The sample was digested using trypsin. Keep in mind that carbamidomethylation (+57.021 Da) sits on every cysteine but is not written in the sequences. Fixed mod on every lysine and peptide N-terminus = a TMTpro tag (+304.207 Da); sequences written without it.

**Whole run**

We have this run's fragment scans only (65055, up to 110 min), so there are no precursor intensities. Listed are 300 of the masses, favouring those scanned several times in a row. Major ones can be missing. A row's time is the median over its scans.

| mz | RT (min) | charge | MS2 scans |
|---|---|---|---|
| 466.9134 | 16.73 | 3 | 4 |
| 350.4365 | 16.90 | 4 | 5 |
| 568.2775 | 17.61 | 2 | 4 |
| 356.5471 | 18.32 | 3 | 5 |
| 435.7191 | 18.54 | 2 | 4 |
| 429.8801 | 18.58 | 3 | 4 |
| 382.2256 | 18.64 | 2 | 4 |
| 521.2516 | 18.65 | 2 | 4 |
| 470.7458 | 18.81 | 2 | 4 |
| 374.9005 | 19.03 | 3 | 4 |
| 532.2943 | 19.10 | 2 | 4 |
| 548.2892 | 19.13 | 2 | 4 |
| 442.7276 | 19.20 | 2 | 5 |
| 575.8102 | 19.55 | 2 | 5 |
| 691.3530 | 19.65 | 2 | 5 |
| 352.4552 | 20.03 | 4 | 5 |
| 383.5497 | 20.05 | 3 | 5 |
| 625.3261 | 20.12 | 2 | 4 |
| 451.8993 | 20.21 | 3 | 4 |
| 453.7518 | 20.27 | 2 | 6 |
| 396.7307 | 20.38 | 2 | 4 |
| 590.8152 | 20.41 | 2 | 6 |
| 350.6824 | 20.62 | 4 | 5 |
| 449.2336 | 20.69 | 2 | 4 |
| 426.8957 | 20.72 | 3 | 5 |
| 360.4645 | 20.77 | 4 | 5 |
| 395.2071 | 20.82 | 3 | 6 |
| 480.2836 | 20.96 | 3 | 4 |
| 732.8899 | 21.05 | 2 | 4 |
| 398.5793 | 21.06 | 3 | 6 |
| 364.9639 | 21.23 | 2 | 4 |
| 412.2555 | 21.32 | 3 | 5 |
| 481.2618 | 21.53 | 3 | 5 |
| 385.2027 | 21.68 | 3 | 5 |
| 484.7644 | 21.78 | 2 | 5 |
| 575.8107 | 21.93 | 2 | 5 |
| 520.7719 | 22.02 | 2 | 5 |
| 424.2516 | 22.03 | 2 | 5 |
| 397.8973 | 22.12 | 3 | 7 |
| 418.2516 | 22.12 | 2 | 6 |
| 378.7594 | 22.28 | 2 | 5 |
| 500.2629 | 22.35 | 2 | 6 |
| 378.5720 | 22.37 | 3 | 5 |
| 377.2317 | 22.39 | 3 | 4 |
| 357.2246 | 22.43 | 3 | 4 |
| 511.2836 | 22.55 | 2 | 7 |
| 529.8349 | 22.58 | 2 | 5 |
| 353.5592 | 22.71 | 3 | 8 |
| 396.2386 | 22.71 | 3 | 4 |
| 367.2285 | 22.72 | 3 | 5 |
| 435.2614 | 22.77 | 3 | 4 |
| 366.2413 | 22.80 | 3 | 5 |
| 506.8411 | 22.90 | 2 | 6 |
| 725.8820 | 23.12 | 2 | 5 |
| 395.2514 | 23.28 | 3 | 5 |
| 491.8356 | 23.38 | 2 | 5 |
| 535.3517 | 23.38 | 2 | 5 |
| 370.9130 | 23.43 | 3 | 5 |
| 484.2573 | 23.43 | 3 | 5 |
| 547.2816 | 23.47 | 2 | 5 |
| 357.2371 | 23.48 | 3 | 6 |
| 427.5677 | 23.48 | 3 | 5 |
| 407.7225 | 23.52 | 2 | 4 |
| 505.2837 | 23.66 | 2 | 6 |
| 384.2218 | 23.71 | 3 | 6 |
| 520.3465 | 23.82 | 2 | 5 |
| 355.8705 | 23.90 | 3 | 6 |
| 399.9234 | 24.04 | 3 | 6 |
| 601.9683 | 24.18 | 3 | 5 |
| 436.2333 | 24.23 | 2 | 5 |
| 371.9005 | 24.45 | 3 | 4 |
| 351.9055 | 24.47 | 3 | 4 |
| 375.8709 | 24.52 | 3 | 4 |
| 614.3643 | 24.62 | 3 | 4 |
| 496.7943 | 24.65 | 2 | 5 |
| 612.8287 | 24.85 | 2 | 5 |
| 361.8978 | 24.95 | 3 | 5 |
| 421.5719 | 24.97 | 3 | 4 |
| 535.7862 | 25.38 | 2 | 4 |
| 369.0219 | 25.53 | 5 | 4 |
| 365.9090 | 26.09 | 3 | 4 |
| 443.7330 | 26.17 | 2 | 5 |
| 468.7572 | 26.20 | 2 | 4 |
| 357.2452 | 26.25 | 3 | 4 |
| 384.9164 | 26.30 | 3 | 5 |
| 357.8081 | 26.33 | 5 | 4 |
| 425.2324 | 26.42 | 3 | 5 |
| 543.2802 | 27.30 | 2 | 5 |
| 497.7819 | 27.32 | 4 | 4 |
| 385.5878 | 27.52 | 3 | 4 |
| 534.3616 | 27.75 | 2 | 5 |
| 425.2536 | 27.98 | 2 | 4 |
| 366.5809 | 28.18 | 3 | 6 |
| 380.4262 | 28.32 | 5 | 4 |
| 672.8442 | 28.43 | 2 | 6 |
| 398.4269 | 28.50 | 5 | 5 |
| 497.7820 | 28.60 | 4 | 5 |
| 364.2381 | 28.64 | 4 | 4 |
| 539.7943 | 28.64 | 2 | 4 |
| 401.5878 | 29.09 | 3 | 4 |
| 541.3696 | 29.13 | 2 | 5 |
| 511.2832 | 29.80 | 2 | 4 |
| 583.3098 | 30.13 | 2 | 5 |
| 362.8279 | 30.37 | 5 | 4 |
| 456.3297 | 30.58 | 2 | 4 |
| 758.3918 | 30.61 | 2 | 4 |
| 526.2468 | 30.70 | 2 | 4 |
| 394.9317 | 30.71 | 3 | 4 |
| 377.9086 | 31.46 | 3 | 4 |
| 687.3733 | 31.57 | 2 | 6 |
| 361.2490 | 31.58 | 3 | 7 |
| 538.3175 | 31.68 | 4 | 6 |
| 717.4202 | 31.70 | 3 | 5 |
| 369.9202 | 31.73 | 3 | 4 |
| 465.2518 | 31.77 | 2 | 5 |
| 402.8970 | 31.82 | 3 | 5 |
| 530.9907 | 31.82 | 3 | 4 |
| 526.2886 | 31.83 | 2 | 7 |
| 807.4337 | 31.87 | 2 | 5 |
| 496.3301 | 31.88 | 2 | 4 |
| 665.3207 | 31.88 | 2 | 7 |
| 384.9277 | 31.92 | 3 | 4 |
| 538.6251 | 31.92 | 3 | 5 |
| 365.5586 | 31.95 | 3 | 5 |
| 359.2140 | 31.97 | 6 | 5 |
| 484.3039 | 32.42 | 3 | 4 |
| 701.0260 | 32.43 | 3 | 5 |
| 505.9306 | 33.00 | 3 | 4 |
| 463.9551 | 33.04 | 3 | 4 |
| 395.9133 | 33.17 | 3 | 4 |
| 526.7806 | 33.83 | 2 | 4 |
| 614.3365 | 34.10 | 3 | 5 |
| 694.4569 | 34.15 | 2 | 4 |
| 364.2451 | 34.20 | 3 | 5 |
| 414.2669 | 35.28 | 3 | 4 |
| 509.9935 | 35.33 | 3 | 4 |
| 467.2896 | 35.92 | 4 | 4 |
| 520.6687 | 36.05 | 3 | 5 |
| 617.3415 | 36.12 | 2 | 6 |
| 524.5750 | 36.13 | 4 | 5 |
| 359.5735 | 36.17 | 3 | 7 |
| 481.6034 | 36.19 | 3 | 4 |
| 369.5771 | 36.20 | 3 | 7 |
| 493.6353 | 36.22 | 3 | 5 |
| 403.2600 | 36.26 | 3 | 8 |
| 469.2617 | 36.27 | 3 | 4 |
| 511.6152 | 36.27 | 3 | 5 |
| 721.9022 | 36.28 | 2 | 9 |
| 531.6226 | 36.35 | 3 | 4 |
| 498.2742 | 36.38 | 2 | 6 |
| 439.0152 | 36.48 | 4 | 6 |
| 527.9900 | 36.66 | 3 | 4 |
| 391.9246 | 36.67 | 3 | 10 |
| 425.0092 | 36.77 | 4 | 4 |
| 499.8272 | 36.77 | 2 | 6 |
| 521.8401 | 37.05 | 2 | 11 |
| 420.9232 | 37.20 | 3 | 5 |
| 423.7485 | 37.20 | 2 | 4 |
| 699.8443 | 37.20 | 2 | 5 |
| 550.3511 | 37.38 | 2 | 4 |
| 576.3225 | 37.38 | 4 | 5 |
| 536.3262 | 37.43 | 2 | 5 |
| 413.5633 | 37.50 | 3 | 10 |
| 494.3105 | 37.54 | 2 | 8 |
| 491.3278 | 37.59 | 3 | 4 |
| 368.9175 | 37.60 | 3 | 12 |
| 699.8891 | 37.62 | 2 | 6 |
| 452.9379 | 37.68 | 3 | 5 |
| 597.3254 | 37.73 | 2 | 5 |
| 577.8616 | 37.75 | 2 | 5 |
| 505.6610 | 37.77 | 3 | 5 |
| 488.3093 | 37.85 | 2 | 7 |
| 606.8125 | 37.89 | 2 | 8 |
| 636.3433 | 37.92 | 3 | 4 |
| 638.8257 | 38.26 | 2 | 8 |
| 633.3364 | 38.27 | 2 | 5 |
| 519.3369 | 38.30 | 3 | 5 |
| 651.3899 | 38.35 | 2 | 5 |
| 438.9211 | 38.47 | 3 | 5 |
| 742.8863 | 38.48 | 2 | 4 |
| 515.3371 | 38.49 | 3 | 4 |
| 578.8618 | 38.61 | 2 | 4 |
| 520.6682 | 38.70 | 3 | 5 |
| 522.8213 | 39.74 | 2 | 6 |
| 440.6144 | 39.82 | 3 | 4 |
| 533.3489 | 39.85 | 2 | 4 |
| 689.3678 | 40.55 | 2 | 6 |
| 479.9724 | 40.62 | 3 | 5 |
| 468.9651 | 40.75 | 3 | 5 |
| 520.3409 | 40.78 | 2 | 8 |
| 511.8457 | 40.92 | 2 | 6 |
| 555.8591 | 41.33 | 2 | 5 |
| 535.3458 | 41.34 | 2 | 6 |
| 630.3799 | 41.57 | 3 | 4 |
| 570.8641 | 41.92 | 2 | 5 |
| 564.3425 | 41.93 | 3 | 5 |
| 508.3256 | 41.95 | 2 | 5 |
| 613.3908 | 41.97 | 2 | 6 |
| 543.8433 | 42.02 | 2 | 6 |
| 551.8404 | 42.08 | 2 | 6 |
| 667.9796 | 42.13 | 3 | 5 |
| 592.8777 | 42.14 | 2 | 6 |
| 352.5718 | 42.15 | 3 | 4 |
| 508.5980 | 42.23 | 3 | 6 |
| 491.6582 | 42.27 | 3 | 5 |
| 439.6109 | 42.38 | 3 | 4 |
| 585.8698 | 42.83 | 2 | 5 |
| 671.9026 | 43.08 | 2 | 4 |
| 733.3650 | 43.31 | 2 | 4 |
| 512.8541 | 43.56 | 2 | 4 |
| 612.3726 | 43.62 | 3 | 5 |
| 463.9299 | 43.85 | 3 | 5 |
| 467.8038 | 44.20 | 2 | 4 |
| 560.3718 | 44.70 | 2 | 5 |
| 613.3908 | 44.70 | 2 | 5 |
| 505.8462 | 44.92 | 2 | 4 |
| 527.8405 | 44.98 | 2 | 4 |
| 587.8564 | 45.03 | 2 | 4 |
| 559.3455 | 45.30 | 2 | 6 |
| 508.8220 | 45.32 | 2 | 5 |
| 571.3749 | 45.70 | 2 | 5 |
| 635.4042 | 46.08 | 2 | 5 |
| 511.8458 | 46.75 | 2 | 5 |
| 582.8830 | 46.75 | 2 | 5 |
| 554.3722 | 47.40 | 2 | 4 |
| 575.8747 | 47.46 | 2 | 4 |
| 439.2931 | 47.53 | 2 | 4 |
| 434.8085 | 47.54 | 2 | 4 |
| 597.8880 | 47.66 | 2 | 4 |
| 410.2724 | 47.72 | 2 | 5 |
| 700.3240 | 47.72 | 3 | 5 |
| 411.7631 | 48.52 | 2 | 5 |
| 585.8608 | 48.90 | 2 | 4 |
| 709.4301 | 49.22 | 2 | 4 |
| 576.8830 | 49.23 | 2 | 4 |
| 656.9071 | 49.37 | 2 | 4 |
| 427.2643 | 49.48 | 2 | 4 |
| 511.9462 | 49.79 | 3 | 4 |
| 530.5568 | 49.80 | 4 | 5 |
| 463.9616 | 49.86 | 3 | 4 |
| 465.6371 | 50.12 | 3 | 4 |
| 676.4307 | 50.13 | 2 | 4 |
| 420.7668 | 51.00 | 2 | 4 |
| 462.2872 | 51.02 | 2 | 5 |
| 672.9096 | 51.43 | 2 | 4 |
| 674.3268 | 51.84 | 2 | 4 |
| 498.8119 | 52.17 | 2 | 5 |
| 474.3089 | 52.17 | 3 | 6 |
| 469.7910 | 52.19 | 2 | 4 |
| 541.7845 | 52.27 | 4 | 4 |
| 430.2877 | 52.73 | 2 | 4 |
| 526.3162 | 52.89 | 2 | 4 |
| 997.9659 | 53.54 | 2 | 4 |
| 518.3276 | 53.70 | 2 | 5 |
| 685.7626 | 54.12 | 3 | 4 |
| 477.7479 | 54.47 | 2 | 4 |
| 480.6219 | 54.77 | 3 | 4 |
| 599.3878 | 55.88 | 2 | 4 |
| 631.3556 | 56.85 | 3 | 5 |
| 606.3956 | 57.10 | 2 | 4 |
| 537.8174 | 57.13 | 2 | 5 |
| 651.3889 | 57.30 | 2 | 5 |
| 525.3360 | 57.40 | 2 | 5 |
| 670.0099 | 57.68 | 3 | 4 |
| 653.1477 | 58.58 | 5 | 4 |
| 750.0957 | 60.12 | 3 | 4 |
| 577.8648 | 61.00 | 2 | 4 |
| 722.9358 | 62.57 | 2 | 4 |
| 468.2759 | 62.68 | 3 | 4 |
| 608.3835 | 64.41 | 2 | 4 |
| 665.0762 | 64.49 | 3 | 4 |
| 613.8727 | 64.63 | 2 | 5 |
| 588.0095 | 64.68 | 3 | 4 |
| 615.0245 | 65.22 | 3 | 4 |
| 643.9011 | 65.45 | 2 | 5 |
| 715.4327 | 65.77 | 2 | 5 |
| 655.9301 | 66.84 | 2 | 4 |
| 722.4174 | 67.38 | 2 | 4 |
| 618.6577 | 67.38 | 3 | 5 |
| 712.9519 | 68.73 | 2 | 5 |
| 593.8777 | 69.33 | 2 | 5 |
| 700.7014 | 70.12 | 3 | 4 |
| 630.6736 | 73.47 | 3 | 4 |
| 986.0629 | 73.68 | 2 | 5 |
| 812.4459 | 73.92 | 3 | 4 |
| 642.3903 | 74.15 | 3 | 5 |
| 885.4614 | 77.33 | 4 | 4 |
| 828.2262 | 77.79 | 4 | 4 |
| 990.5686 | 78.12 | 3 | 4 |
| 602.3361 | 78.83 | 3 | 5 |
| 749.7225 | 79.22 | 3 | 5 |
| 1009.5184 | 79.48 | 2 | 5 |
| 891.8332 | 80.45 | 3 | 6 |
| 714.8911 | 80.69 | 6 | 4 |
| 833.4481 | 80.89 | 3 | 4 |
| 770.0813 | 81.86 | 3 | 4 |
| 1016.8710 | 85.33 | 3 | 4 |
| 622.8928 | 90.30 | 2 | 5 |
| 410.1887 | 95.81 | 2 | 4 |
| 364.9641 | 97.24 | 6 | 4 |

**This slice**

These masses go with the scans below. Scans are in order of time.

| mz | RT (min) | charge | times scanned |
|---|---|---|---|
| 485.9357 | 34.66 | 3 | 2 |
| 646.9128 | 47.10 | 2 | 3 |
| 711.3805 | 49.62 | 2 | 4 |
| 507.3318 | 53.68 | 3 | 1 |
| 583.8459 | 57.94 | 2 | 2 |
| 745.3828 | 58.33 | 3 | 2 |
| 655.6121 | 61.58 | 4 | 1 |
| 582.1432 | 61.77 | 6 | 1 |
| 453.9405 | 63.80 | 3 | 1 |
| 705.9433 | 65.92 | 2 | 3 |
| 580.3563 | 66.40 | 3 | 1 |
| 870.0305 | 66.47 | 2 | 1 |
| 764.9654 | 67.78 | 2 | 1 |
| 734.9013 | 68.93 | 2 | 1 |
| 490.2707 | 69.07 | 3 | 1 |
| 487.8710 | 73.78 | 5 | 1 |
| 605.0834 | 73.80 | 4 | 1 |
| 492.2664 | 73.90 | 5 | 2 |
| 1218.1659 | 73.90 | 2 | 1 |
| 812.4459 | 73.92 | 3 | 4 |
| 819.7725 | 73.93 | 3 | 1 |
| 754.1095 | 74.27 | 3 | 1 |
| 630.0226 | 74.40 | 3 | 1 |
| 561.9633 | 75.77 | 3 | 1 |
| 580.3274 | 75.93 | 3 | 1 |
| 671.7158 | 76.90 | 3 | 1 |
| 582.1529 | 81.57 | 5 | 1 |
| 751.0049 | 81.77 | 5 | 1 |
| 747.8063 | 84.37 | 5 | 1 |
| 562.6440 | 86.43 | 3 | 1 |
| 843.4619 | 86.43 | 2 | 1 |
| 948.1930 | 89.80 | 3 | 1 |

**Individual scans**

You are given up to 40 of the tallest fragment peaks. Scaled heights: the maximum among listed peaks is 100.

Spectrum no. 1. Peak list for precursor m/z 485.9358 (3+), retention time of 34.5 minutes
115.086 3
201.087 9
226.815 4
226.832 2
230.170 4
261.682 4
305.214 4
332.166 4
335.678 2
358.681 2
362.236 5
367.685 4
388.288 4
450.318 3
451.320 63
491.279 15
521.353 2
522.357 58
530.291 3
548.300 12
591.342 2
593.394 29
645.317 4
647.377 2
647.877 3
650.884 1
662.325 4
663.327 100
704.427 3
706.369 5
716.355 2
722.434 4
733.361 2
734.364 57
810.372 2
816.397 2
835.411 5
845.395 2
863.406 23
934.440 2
Top candidate: GEGDAEAAK [0.99]
Fragment ions: internal AE = 201.09 | y2++ = 261.68 | whole tag = 305.21 | b1 = 362.24 | y1 = 451.32 | b2 = 491.28 | y2 = 522.36 | b3-H2O = 530.29 | b3 = 548.30 | y3 = 593.39 | b4-H2O = 645.32 | b4 = 663.33 | y4-H2O = 704.43 | a5 = 706.37 | b5-H2O = 716.36 | y4 = 722.43 | b5 = 734.36 | a6 = 835.41 | b6-H2O = 845.40 | b6 = 863.41 | b7 = 934.44

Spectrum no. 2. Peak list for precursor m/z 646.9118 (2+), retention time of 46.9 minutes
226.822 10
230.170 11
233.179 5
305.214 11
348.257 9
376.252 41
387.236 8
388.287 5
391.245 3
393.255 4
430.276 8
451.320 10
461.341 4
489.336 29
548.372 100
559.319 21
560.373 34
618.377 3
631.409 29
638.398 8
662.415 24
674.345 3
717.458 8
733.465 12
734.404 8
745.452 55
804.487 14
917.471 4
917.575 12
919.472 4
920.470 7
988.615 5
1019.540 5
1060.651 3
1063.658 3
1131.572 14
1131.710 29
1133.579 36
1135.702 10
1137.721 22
Top candidate: ALAANPK [0.99]
Fragment ions: whole tag = 305.21 | a1 = 348.26 | b1 = 376.25 | y1 = 451.32 | a2 = 461.34 | b2 = 489.34 | y2 = 548.37 | b3 = 560.37 | b4 = 631.41 | p-NH3++ = 638.40 | y3 = 662.42 | a5 = 717.46 | b5 = 745.45 | y5 = 804.49 | y6 = 917.58
Apparently also in the isolation window: AIEDEGVVR (2+, m/z 646.36): y4 = 430.28 | y5 = 559.32 | b3 = 618.38 | y6 = 674.35 | b6 = 919.47

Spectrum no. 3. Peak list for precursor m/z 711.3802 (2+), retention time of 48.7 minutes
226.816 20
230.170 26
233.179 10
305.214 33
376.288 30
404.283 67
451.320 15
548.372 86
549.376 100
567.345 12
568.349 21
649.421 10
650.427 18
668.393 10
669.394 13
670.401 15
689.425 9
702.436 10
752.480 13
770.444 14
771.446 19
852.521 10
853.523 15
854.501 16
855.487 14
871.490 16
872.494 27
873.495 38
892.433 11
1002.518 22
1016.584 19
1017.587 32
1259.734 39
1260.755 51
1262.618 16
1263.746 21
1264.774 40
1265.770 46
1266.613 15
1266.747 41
Top candidate: DESANALIER [0.45]
Fragment ions: whole tag = 305.21 | y8 = 873.50 | b6 = 892.43 | y9 = 1002.52

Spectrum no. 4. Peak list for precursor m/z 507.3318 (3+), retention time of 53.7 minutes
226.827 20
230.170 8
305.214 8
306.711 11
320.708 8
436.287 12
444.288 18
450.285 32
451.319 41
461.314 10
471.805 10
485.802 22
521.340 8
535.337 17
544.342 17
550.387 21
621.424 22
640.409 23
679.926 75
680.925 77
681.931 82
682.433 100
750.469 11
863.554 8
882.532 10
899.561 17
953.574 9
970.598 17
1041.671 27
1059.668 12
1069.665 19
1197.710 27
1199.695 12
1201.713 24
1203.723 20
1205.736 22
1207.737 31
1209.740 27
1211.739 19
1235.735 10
Top candidate: RPVLEAVK [0.99]
Fragment ions: whole tag = 305.21 | b3-NH3++ = 320.71 | b5++ = 450.29 | y1 = 451.32 | b1 = 461.31 | b6++ = 485.80 | b7++ = 535.34 | y2 = 550.39 | y3 = 621.42 | b3-NH3 = 640.41 | y4 = 750.47 | y5 = 863.55 | b5-NH3 = 882.53 | b5 = 899.56 | b6-NH3 = 953.57 | b6 = 970.60 | a7 = 1041.67 | y7 = 1059.67 | b7 = 1069.67

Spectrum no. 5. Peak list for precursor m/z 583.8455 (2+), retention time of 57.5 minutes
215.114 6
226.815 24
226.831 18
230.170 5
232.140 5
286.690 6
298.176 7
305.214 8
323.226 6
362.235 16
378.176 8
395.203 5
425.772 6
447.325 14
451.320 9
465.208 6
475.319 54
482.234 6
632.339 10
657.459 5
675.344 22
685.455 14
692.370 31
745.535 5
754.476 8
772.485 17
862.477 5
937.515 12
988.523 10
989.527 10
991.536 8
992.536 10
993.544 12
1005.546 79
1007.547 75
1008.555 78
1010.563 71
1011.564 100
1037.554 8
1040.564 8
Top candidate: GIPLSYGR [0.99]
Fragment ions: y2-NH3 = 215.11 | y2 = 232.14 | internal PLS = 298.18 | whole tag = 305.21 | b1 = 362.24 | y3-NH3 = 378.18 | y3 = 395.20 | a2 = 447.33 | y4-NH3 = 465.21 | b2 = 475.32 | y4 = 482.23 | a4 = 657.46 | y6-NH3 = 675.34 | b4 = 685.46 | y6 = 692.37 | b5-H2O = 754.48 | b5 = 772.49

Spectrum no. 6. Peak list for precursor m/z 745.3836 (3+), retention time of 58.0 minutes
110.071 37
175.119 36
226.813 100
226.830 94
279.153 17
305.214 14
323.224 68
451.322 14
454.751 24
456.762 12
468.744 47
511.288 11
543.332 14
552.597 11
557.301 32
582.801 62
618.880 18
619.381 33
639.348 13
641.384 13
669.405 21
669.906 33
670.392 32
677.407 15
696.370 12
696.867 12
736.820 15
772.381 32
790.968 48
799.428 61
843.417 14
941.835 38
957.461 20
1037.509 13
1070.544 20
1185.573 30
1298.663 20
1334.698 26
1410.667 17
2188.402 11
Top candidate: HDIEHIDLNAPEEEIR [0.99]
Fragment ions: imm. H = 110.07 | y1 = 175.12 | b2++ = 279.15 | whole tag = 305.21 | b5++ = 468.74 | b2 = 557.30 | b7++ = 582.80 | b8++ = 639.35 | b3 = 670.39 | b9++ = 696.37 | b9++ iso1 = 696.87 | y6 = 772.38 | b4 = 799.43 | y7 = 843.42 | y8 = 957.46 | y9 = 1070.54 | y10 = 1185.57 | y11 = 1298.66

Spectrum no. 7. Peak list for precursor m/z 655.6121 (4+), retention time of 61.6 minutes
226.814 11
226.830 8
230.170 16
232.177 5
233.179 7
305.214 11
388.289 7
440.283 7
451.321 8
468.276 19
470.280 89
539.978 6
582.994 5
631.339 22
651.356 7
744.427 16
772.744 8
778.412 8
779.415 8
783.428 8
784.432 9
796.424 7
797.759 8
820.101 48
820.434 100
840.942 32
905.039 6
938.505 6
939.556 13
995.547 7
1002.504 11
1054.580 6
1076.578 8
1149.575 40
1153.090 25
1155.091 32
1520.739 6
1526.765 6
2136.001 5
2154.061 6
Top candidate: YYLEEMKDTGSSKR [0.99]
Fragment ions: whole tag = 305.21 | a1 = 440.28 | b1 = 468.28 | y6++ = 470.28 | y9+++ = 539.98 | y10+++ = 582.99 | b2 = 631.34 | p-NH3++++ = 651.36 | b3 = 744.43 | b7++ = 783.43 | b8++ = 840.94 | y11++ = 938.51 | y6 = 939.56 | b5 = 1002.50 | y7 = 1054.58 | y13++ = 1076.58

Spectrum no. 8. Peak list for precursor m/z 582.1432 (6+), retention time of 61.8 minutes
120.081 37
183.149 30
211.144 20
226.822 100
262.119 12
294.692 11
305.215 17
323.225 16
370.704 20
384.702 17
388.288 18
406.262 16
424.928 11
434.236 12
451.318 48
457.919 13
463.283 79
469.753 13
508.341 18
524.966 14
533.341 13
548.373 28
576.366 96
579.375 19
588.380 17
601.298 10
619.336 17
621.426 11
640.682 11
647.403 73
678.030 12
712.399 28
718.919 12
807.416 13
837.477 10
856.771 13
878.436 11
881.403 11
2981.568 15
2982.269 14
Top candidate: TGIAPLFNEEQM[Oxidation]TYHYDKHHK [0.90]
Fragment ions: imm. F = 120.08 | internal PL-CO = 183.15 | internal PL = 211.14 | internal FN = 262.12 | y2++ = 294.69 | whole tag = 305.22 | b1 = 406.26 | y5+++ = 424.93 | y1 = 451.32 | b2 = 463.28 | y7+++ = 524.97 | a3 = 548.37 | b3 = 576.37 | y4++ = 579.38 | y2 = 588.38 | internal PLFNE = 601.30 | b4 = 647.40

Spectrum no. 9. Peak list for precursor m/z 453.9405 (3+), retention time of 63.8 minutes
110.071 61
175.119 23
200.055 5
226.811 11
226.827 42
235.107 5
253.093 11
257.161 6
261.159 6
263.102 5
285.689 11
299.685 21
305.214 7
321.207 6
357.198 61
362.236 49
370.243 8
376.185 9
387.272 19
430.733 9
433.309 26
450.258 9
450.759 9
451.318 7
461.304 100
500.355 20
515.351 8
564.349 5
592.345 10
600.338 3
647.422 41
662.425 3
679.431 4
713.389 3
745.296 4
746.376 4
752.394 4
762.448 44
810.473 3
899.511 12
Top candidate: GVHDFILVR [0.99]
Fragment ions: imm. H = 110.07 | y1 = 175.12 | internal DF-CO = 235.11 | internal HD = 253.09 | y2-NH3 = 257.16 | internal FI = 261.16 | internal DF = 263.10 | b3++ = 299.69 | whole tag = 305.21 | b4++ = 357.20 | b1 = 362.24 | y3-NH3 = 370.24 | internal DFI = 376.19 | y3 = 387.27 | b5++ = 430.73 | a2 = 433.31 | y7++ = 450.26 | y7++ iso1 = 450.76 | b2 = 461.30 | y4 = 500.36 | y5 = 647.42 | b4 = 713.39 | y6 = 762.45 | y7 = 899.51

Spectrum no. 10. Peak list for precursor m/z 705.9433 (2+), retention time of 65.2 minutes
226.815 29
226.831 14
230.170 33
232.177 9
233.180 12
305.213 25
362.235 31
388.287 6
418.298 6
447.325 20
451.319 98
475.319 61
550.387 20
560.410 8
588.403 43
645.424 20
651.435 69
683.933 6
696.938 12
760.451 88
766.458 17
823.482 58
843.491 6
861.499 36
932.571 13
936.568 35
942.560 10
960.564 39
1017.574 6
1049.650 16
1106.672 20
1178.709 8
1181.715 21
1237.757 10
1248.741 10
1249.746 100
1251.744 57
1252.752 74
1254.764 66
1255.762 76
Top candidate: GLLGDTVK [0.99]
Fragment ions: whole tag = 305.21 | b1 = 362.24 | a2 = 447.33 | y1 = 451.32 | b2 = 475.32 | y2 = 550.39 | a3 = 560.41 | b3 = 588.40 | b4 = 645.42 | y3 = 651.44 | p-H2O++ = 696.94 | b5 = 760.45 | y4 = 766.46 | y5 = 823.48 | b6-H2O = 843.49 | b6 = 861.50 | a7 = 932.57 | y6 = 936.57 | b7-H2O = 942.56 | b7 = 960.56 | y7 = 1049.65

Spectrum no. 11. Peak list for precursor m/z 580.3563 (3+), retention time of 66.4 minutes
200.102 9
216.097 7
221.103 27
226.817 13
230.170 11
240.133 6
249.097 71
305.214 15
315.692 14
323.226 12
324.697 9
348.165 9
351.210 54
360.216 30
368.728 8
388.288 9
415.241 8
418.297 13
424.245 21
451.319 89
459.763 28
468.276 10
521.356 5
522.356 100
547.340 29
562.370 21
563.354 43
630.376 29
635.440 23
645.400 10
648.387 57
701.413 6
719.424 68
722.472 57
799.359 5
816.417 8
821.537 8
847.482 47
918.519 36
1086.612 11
Top candidate: LETAQAVSLAK [0.99]
Fragment ions: internal AQ = 200.10 | whole tag = 305.21 | b1 = 418.30 | y1 = 451.32 | y2 = 522.36 | b2 = 547.34 | b3-H2O = 630.38 | y3 = 635.44 | b3 = 648.39 | b4-H2O = 701.41 | b4 = 719.42 | y4 = 722.47 | y5 = 821.54 | b5 = 847.48 | b6 = 918.52 | b8-H2O = 1086.61

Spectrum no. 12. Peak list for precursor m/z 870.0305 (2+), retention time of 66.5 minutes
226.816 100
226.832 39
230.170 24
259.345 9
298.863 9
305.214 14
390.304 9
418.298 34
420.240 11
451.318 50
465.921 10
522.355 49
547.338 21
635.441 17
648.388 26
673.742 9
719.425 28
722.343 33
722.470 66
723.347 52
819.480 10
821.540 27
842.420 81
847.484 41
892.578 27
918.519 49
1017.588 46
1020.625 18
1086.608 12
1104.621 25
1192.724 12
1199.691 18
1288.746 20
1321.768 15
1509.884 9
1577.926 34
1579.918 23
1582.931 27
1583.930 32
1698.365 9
The same neutral mass as scan 11, at another charge and at about the same time. Recurring here: that scan's b4, b5, b6, y1, y2, y3, y4 and y5.
Top candidate: LETAQAVSLAK [0.99]
Fragment ions: whole tag = 305.21 | a1 = 390.30 | b1 = 418.30 | y1 = 451.32 | y2 = 522.36 | b2 = 547.34 | y3 = 635.44 | b3 = 648.39 | b4 = 719.43 | y4 = 722.47 | y5 = 821.54 | b5 = 847.48 | y6 = 892.58 | b6 = 918.52 | b7 = 1017.59 | b8-H2O = 1086.61 | b8 = 1104.62 | y9 = 1192.72 | b9-H2O = 1199.69 | b10 = 1288.75 | y10 = 1321.77

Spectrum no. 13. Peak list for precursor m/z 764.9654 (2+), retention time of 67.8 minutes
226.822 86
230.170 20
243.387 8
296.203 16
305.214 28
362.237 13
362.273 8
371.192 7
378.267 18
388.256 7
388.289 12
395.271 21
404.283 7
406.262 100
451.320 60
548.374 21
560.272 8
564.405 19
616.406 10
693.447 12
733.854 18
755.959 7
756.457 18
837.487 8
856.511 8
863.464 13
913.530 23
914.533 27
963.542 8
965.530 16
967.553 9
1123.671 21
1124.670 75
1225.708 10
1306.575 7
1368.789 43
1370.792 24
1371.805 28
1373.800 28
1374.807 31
Top candidate: TPLGYELK [0.99]
Fragment ions: whole tag = 305.21 | a1 = 378.27 | b1 = 406.26 | y1 = 451.32 | internal PLGYE = 560.27 | y2 = 564.41 | y3 = 693.45 | p-H2O++ = 755.96 | p-NH3++ = 756.46 | y4 = 856.51 | y5 = 913.53 | y5 iso1 = 914.53 | b6 = 965.53 | y7 = 1123.67

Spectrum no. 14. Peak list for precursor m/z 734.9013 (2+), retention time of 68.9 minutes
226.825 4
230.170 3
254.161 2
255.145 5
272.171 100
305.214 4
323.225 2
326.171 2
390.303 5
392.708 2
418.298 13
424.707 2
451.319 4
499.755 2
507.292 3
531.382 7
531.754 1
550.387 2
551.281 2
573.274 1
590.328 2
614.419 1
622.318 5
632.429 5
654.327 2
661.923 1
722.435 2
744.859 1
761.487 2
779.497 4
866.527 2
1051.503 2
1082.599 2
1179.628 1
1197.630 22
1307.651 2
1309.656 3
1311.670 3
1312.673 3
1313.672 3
Top candidate: ILTFSSEDPR [0.75]; else LLTFSSEDPR [0.20]
Leucine and isoleucine cannot be told apart here.
Fragment ions, taking the likeliest candidate: y2-H2O = 254.16 | y2-NH3 = 255.15 | y2 = 272.17 | whole tag = 305.21 | a1 = 390.30 | b1 = 418.30 | b2 = 531.38 | b3-H2O = 614.42 | b3 = 632.43 | b4-H2O = 761.49 | b4 = 779.50 | b5 = 866.53 | y9 = 1051.50 | b7 = 1082.60 | b8-H2O = 1179.63 | b8 = 1197.63

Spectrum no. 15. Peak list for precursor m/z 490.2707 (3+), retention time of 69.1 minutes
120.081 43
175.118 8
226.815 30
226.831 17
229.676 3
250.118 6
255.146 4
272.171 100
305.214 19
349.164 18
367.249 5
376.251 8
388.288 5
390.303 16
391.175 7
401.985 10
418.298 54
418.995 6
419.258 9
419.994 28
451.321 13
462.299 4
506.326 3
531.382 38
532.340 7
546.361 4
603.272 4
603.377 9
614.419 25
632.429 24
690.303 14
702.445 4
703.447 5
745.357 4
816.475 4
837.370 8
Top candidate: ILTFSSEDPR [0.75]; else LLTFSSEDPR [0.20]
Leucine and isoleucine cannot be told apart here.
Fragment ions, taking the likeliest candidate: imm. F = 120.08 | y1 = 175.12 | y2-NH3 = 255.15 | y2 = 272.17 | whole tag = 305.21 | a1 = 390.30 | b1 = 418.30 | b2 = 531.38 | y5 = 603.27 | b3-H2O = 614.42 | b3 = 632.43 | y6 = 690.30 | y7 = 837.37

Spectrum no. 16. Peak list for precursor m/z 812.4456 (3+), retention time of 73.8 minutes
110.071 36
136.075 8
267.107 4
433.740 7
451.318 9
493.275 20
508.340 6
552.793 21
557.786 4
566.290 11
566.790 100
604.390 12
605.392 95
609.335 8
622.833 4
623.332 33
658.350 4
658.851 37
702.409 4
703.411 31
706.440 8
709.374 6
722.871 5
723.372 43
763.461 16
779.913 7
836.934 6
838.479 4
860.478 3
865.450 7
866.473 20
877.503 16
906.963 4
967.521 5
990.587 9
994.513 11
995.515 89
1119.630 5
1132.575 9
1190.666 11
Top candidate: GMPLYEHIAELNGTPGK [0.99]
Fragment ions: imm. H = 110.07 | imm. Y = 136.08 | internal EH = 267.11 | y1 = 451.32 | b2 = 493.28 | y2 = 508.34 | b7-H2O++ = 557.79 | b7++ = 566.79 | y3 = 605.39 | b8++ = 623.33 | b9++ = 658.85 | b4 = 703.41 | y4 = 706.44 | b10++ = 723.37 | y5 = 763.46 | b11++ = 779.91 | b12++ = 836.93 | a5 = 838.48 | y6-NH3 = 860.48 | b13++ = 865.45 | b5 = 866.47 | y6 = 877.50 | b14-H2O++ = 906.96 | a6 = 967.52 | y7 = 990.59 | b6 = 995.52 | y8 = 1119.63 | b7 = 1132.58 | y9 = 1190.67

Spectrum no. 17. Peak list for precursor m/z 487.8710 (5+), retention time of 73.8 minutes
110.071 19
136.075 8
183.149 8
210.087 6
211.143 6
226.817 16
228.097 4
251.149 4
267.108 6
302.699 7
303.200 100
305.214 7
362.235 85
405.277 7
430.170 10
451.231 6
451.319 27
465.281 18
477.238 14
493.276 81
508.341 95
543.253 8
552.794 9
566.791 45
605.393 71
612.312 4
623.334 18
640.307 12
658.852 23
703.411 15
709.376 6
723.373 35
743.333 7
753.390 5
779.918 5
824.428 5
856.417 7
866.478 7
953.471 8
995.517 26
Same neutral mass as scan 16, at another charge and at about the same time. Shared peaks include that scan's b7++, b8++, b9++, b10++, b11++, y1, y2 and y3.
Top candidate: GMPLYEHIAELNGTPGK [0.99]
Fragment ions: imm. H = 110.07 | imm. Y = 136.08 | internal PL-CO = 183.15 | internal PL = 211.14 | internal HI = 251.15 | internal EH = 267.11 | y3++ = 303.20 | whole tag = 305.21 | b1 = 362.24 | internal YEH = 430.17 | internal EHIA = 451.23 | y1 = 451.32 | a2 = 465.28 | b2 = 493.28 | y2 = 508.34 | internal LYEH = 543.25 | b7++ = 566.79 | y3 = 605.39 | b8++ = 623.33 | internal PLYEH = 640.31 | b9++ = 658.85 | b4 = 703.41 | b10++ = 723.37 | internal PLYEHI = 753.39 | b11++ = 779.92 | b5 = 866.48 | b6 = 995.52

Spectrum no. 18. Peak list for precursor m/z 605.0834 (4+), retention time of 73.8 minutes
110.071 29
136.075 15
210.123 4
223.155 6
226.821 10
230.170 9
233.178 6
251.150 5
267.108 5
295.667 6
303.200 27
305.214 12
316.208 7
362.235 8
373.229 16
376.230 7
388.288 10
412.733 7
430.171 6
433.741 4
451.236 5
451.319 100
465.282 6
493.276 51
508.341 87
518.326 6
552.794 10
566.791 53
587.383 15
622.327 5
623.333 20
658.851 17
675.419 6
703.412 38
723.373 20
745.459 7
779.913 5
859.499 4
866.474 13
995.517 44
Against scan 16, this peptide measures about 18.01 Da lighter. Recurring here: scan 16's b6, b7++, b8++, b9++, b10++, b11++, y1 and y2. Shifted by that mass: scan 16's y6 to 859.50.
Top candidate: GMPLYEHIAELNGT[Dehydrated]PGK [0.85]
Fragment ions: imm. H = 110.07 | imm. Y = 136.08 | internal HI-CO = 223.16 | internal HI = 251.15 | internal EH = 267.11 | y3++ = 303.20 | whole tag = 305.21 | b1 = 362.24 | y5++ = 373.23 | internal YEH = 430.17 | y1 = 451.32 | a2 = 465.28 | b2 = 493.28 | y2 = 508.34 | b7++ = 566.79 | y3-H2O = 587.38 | b8++ = 623.33 | b9++ = 658.85 | a4 = 675.42 | b4 = 703.41 | b10++ = 723.37 | b11++ = 779.91 | y6 = 859.50 | b5 = 866.47 | b6 = 995.52

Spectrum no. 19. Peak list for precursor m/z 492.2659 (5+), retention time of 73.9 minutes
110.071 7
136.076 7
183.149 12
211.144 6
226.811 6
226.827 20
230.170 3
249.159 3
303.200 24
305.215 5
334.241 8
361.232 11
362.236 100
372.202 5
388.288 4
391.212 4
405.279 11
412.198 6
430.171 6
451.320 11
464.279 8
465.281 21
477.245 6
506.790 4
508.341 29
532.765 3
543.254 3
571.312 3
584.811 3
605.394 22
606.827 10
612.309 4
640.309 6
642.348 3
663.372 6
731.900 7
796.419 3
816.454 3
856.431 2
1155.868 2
Against scan 17, the neutral mass is about 21.97 Da heavier. Recurring here: that scan's b1, y1, y2, y3 and y3++.
Top candidate: GMPLYEHIAELNGTPGK with a sodium ion in place of a proton (+21.982 Da); the site is not settled [0.90]
Fragment ions: imm. H = 110.07 | imm. Y = 136.08 | internal PL-CO = 183.15 | internal PL = 211.14 | y3++ = 303.20 | whole tag = 305.22 | a1 = 334.24 | b1 = 362.24 | internal YEH = 430.17 | y1 = 451.32 | a2 = 465.28 | y2 = 508.34 | internal LYEH = 543.25 | y8++ = 571.31 | y3 = 605.39 | y9++ = 606.83 | internal PLYEH = 640.31 | y10++ = 663.37 | y11++ = 731.90 | y12++ = 796.42

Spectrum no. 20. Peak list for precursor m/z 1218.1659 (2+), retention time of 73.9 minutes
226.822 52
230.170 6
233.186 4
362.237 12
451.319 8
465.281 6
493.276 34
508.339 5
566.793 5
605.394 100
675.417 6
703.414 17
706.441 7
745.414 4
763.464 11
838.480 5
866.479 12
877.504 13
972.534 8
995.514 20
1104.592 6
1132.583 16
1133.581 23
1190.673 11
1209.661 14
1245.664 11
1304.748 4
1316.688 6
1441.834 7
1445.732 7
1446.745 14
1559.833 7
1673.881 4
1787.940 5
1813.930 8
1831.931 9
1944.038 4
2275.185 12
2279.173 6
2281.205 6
The same neutral mass as scan 17, in a different charge state and at about the same time. Recurring here: that scan's b1, b2, b4, b5, b6, y1, y2 and y3.
Top candidate: GMPLYEHIAELNGTPGK [0.99]
Fragment ions: b1 = 362.24 | y1 = 451.32 | a2 = 465.28 | b2 = 493.28 | y2 = 508.34 | y3 = 605.39 | a4 = 675.42 | b4 = 703.41 | y4 = 706.44 | y5 = 763.46 | a5 = 838.48 | b5 = 866.48 | y6 = 877.50 | b6 = 995.51 | b7 = 1132.58 | y9 = 1190.67 | p-NH3++ = 1209.66 | b8 = 1245.66 | b9 = 1316.69 | b10 = 1445.73 | b14-NH3 = 1813.93

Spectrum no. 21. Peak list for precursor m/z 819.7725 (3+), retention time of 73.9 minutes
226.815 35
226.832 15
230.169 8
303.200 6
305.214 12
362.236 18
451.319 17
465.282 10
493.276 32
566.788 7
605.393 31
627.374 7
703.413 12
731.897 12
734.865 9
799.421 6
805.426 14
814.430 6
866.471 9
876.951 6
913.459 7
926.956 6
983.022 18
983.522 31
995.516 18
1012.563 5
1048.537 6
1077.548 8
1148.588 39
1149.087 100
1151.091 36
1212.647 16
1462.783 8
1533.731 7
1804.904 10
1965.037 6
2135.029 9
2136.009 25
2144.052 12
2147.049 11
The same neutral mass as scan 19, in a different charge state and at about the same time. Recurring here: scan 19's b1, y1, y3, y3++ and y11++.
Top candidate: GMPLYEHIAELNGTPGK + a sodium ion in place of a proton (+21.982 Da) (site open) [0.90]
Fragment ions: y3++ = 303.20 | whole tag = 305.21 | b1 = 362.24 | y1 = 451.32 | a2 = 465.28 | b2 = 493.28 | b7++ = 566.79 | y3 = 605.39 | b4 = 703.41 | y11++ = 731.90 | b5 = 866.47 | b14++ = 926.96 | y15++ = 983.02 | y15++ iso1 = 983.52 | b6 = 995.52 | y16++ = 1048.54 | y9 = 1212.65 | y11 = 1462.78 | y15 = 1965.04

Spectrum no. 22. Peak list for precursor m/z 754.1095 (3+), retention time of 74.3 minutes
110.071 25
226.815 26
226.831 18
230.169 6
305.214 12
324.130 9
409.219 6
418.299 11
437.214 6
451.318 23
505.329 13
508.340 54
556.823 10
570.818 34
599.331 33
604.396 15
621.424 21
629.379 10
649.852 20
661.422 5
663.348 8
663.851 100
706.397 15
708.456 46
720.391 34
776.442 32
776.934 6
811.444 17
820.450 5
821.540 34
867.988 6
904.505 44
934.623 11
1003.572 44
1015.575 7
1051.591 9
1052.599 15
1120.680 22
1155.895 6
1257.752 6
Top candidate: LSVGDQVHGEILSIGK [0.99]
Fragment ions: imm. H = 110.07 | whole tag = 305.21 | internal HGE = 324.13 | b1 = 418.30 | internal HGEI = 437.21 | y1 = 451.32 | b2 = 505.33 | y2 = 508.34 | b8++ = 570.82 | b9++ = 599.33 | b3 = 604.40 | y3 = 621.42 | y9++ = 629.38 | b4 = 661.42 | b10++ = 663.85 | y4 = 708.46 | b11++ = 720.39 | b5 = 776.44 | b12++ = 776.93 | b13-H2O++ = 811.44 | b13++ = 820.45 | y5 = 821.54 | b14-H2O++ = 867.99 | b6 = 904.51 | y6 = 934.62 | b7 = 1003.57 | y8 = 1120.68 | y9 = 1257.75

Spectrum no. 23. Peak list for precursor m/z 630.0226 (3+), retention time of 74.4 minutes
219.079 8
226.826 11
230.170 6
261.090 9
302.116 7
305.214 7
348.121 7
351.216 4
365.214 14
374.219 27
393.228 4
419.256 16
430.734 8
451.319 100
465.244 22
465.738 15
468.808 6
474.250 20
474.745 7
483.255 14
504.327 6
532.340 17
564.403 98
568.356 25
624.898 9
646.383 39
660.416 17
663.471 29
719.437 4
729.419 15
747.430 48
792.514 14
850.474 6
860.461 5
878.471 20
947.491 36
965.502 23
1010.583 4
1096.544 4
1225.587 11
Top candidate: NLNTMSMEVIK [0.99]
Fragment ions: internal MS = 219.08 | internal ME = 261.09 | whole tag = 305.21 | internal SME = 348.12 | b1 = 419.26 | y1 = 451.32 | b2 = 532.34 | y2 = 564.40 | b3 = 646.38 | y3 = 663.47 | a4 = 719.44 | b4-H2O = 729.42 | b4 = 747.43 | y4 = 792.51 | a5 = 850.47 | b5-H2O = 860.46 | b5 = 878.47 | b6-H2O = 947.49 | b6 = 965.50 | y6 = 1010.58 | b7 = 1096.54 | b8 = 1225.59

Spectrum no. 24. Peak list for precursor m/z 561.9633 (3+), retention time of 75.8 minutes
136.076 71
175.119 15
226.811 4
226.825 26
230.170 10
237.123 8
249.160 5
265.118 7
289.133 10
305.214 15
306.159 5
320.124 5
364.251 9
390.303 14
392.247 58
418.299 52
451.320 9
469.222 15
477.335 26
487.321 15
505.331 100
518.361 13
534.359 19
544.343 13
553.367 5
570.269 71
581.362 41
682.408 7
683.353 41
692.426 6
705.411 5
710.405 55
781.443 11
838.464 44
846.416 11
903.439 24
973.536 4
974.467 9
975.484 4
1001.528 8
Top candidate: LYEAGYITYMR [0.99]
Fragment ions: imm. Y = 136.08 | y1 = 175.12 | internal TY-CO = 237.12 | internal TY = 265.12 | y2-NH3 = 289.13 | whole tag = 305.21 | y2 = 306.16 | a1 = 390.30 | b1 = 418.30 | y3 = 469.22 | a2 = 553.37 | y4 = 570.27 | b2 = 581.36 | a3 = 682.41 | y5 = 683.35 | b3 = 710.41 | b4 = 781.44 | b5 = 838.46 | y6 = 846.42 | y7 = 903.44 | a6 = 973.54 | y8 = 974.47 | b6 = 1001.53

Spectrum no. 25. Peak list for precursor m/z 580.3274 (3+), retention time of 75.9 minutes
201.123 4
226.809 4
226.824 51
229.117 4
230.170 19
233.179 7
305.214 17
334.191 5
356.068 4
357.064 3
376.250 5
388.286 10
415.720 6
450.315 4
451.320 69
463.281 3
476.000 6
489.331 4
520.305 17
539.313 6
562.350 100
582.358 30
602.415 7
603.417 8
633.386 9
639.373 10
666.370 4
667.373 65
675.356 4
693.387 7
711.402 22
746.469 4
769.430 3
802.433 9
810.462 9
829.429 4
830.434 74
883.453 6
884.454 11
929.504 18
Top candidate: ASGFYVVEMK [0.99]
Fragment ions: internal VE-CO = 201.12 | internal VE = 229.12 | whole tag = 305.21 | b1 = 376.25 | y1 = 451.32 | b2 = 463.28 | b3 = 520.31 | y2 = 582.36 | a4 = 639.37 | b4 = 667.37 | y3-H2O = 693.39 | y3 = 711.40 | y4 = 810.46 | b5 = 830.43 | b6 = 929.50

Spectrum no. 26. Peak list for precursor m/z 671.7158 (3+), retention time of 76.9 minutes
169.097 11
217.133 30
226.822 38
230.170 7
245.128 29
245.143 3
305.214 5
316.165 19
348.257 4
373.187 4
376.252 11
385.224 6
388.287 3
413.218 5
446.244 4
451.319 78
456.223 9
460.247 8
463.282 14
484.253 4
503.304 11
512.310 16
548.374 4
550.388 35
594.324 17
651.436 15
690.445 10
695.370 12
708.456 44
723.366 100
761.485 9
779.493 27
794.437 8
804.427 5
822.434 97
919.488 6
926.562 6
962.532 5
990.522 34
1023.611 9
Top candidate: ASMEVPAPFAGTVK [0.99]
Fragment ions: internal PA = 169.10 | internal PF-CO = 217.13 | internal PF = 245.13 | whole tag = 305.21 | internal APF = 316.17 | a1 = 348.26 | internal PFAG = 373.19 | b1 = 376.25 | internal PAPF = 413.22 | y1 = 451.32 | b2 = 463.28 | internal PAPFA = 484.25 | y7-H2O++ = 503.30 | y7++ = 512.31 | y2 = 550.39 | b3 = 594.32 | y3 = 651.44 | y4-H2O = 690.45 | a4 = 695.37 | y4 = 708.46 | b4 = 723.37 | y5-H2O = 761.49 | y5 = 779.49 | a5 = 794.44 | b5-H2O = 804.43 | b5 = 822.43 | b6 = 919.49 | y6 = 926.56 | a7 = 962.53 | b7 = 990.52 | y7 = 1023.61

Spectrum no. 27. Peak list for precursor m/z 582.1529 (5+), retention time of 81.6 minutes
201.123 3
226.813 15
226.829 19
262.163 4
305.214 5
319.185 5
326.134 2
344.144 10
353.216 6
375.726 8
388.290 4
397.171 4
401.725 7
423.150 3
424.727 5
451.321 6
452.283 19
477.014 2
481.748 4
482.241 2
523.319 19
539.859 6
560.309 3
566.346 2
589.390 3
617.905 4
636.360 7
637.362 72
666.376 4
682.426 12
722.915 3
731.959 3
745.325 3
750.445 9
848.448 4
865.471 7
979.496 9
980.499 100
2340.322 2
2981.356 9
Top candidate: KIEVVGEVISDKMDK [0.90]
Fragment ions: whole tag = 305.21 | y1 = 451.32 | b4++ = 539.86 | y2 = 566.35 | b5++ = 589.39 | b6++ = 617.91 | y6++ = 666.38 | b7++ = 682.43 | y7++ = 722.92 | b8++ = 731.96

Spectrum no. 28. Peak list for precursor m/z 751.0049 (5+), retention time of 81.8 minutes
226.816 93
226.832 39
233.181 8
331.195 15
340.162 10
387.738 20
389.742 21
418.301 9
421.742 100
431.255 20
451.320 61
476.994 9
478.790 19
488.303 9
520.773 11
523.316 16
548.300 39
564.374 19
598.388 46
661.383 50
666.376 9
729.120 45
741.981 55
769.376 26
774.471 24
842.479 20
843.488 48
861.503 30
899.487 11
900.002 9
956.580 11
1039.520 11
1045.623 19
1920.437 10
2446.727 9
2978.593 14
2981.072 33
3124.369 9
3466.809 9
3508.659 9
Top candidate: NELLSLAAQSPNQVTGVRPNGLEDTPM[Oxidation]FK [0.90]
Fragment ions: internal PNQ = 340.16 | y4-CH4SO++ = 389.74 | y4++ = 421.74 | y1 = 451.32 | y6-H2O++ = 520.77 | b2 = 548.30 | y2 = 598.39 | b3 = 661.38 | b4 = 774.47 | y4 = 842.48 | b5-H2O = 843.49 | b5 = 861.50 | b6-H2O = 956.58 | b7 = 1045.62

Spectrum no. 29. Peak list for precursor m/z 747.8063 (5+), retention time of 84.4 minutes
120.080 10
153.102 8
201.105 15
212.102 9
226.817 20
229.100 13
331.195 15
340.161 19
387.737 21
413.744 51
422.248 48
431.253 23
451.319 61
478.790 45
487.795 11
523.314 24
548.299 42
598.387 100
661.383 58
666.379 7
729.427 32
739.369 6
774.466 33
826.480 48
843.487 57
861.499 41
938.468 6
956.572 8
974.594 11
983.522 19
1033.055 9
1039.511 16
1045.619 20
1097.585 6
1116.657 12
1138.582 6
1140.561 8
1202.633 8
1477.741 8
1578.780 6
Compared with scan 28, the neutral mass is about 15.99 Da lighter. Recurring here: scan 28's b2, b3, b4, b5, b7, y1 and y2. Moved by the same mass, divided by the ion's charge: scan 28's y4 to 826.48, y4++ to 413.74.
Top candidate: NELLSLAAQSPNQVTGVRPNGLEDTPMFK [0.99]
Fragment ions: imm. F = 120.08 | internal PM-CO = 201.11 | internal PN = 212.10 | internal PM = 229.10 | internal PNQ = 340.16 | y4++ = 413.74 | y1 = 451.32 | b2 = 548.30 | y2 = 598.39 | b3 = 661.38 | y3 = 729.43 | b4 = 774.47 | y4 = 826.48 | b5-H2O = 843.49 | b5 = 861.50 | b6-H2O = 956.57 | y15++ = 983.52 | y16++ = 1033.06 | b7 = 1045.62 | b8 = 1116.66 | y19++ = 1202.63

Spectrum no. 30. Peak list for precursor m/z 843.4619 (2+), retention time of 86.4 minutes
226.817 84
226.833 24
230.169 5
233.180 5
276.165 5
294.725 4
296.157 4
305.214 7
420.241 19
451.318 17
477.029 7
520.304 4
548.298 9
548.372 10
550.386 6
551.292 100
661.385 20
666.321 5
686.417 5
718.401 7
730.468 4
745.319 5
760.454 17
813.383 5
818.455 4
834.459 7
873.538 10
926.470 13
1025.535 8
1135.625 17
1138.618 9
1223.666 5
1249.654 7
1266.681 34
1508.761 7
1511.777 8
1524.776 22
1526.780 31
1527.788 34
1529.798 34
Top candidate: DQLVLFDFGATR [0.99]
Fragment ions: y2 = 276.17 | whole tag = 305.21 | b1 = 420.24 | a2 = 520.30 | b2 = 548.30 | y5 = 551.29 | b3 = 661.39 | y6 = 666.32 | b4 = 760.45 | y7 = 813.38 | p-H2O++ = 834.46 | b5 = 873.54 | y8 = 926.47 | y9 = 1025.54 | b7 = 1135.63 | y10 = 1138.62 | y11-NH3 = 1249.65 | y11 = 1266.68 | b11 = 1511.78

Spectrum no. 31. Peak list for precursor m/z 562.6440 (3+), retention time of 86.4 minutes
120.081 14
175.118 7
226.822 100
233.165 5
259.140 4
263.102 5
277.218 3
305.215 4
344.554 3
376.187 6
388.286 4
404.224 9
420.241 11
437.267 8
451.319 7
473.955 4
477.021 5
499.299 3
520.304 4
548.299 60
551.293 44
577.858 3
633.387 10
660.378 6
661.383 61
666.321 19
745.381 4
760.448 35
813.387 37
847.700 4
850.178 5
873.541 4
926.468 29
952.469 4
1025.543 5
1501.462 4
Same neutral mass as scan 30, at another charge and at about the same time. Recurring here: scan 30's b3, b4, b5, y5, y6, y7, y8 and y9.
Top candidate: DQLVLFDFGATR [0.99]
Fragment ions: imm. F = 120.08 | y1 = 175.12 | y2-NH3 = 259.14 | internal FD = 263.10 | whole tag = 305.22 | internal LFD = 376.19 | y4 = 404.22 | b1 = 420.24 | a2 = 520.30 | b2 = 548.30 | y5 = 551.29 | a3 = 633.39 | b3 = 661.38 | y6 = 666.32 | b4 = 760.45 | y7 = 813.39 | b5 = 873.54 | y8 = 926.47 | y9 = 1025.54

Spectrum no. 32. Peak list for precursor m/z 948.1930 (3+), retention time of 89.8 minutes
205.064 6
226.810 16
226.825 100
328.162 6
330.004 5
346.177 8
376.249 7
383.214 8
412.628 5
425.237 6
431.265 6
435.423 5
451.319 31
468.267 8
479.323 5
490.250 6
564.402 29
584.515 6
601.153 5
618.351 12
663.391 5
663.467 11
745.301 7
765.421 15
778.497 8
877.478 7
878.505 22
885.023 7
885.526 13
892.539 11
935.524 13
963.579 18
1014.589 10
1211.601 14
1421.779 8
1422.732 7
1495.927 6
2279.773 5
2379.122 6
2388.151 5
Top candidate: ANQFLGM[Oxidation]EPLPTFIANDVIK [0.99]
Fragment ions: internal GM[Oxidation] = 205.06 | internal PTF-H2O = 328.16 | internal PTF = 346.18 | b1 = 376.25 | y1 = 451.32 | y2 = 564.40 | b3 = 618.35 | y3 = 663.47 | b4 = 765.42 | y4 = 778.50 | b5 = 878.51 | y5 = 892.54 | b6 = 935.52 | y6 = 963.58 | b8 = 1211.60 | p++ = 1421.78

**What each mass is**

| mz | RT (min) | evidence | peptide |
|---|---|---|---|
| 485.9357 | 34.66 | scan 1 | GEGDAEAAK |
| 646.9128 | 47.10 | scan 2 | ALAANPK |
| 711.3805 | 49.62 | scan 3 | DESANALIER (only a guess) |
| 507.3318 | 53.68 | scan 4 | RPVLEAVK |
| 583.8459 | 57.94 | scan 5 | GIPLSYGR |
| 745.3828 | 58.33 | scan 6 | HDIEHIDLNAPEEEIR |
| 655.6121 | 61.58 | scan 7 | YYLEEMKDTGSSKR |
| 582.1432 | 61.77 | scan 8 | TGIAPLFNEEQM[Oxidation]TYHYDKHHK |
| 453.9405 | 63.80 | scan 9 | GVHDFILVR |
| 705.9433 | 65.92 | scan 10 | GLLGDTVK |
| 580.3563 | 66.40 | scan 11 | LETAQAVSLAK |
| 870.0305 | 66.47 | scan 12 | LETAQAVSLAK |
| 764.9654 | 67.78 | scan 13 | TPLGYELK |
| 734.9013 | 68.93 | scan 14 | ILTFSSEDPR (I or L uncertain) |
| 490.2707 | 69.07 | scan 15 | ILTFSSEDPR (I or L uncertain) |
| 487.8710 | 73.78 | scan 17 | GMPLYEHIAELNGTPGK |
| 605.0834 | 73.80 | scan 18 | GMPLYEHIAELNGT[Dehydrated]PGK |
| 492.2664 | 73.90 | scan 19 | GMPLYEHIAELNGTPGK with a sodium ion in place of a proton (+21.982 Da) (unlocalised) |
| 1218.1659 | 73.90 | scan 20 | GMPLYEHIAELNGTPGK |
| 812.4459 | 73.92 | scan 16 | GMPLYEHIAELNGTPGK |
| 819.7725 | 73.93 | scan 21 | GMPLYEHIAELNGTPGK and a sodium ion in place of a proton (+21.982 Da), position not fixed by the fragments |
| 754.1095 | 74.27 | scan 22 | LSVGDQVHGEILSIGK |
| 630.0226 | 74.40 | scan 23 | NLNTMSMEVIK |
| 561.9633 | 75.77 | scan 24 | LYEAGYITYMR |
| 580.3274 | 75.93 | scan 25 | ASGFYVVEMK |
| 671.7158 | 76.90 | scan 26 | ASMEVPAPFAGTVK |
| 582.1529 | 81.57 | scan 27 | KIEVVGEVISDKMDK |
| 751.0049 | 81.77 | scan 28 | NELLSLAAQSPNQVTGVRPNGLEDTPM[Oxidation]FK |
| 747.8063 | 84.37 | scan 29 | NELLSLAAQSPNQVTGVRPNGLEDTPMFK |
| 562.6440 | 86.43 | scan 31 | DQLVLFDFGATR |
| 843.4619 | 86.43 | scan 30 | DQLVLFDFGATR |
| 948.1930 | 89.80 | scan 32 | ANQFLGM[Oxidation]EPLPTFIANDVIK |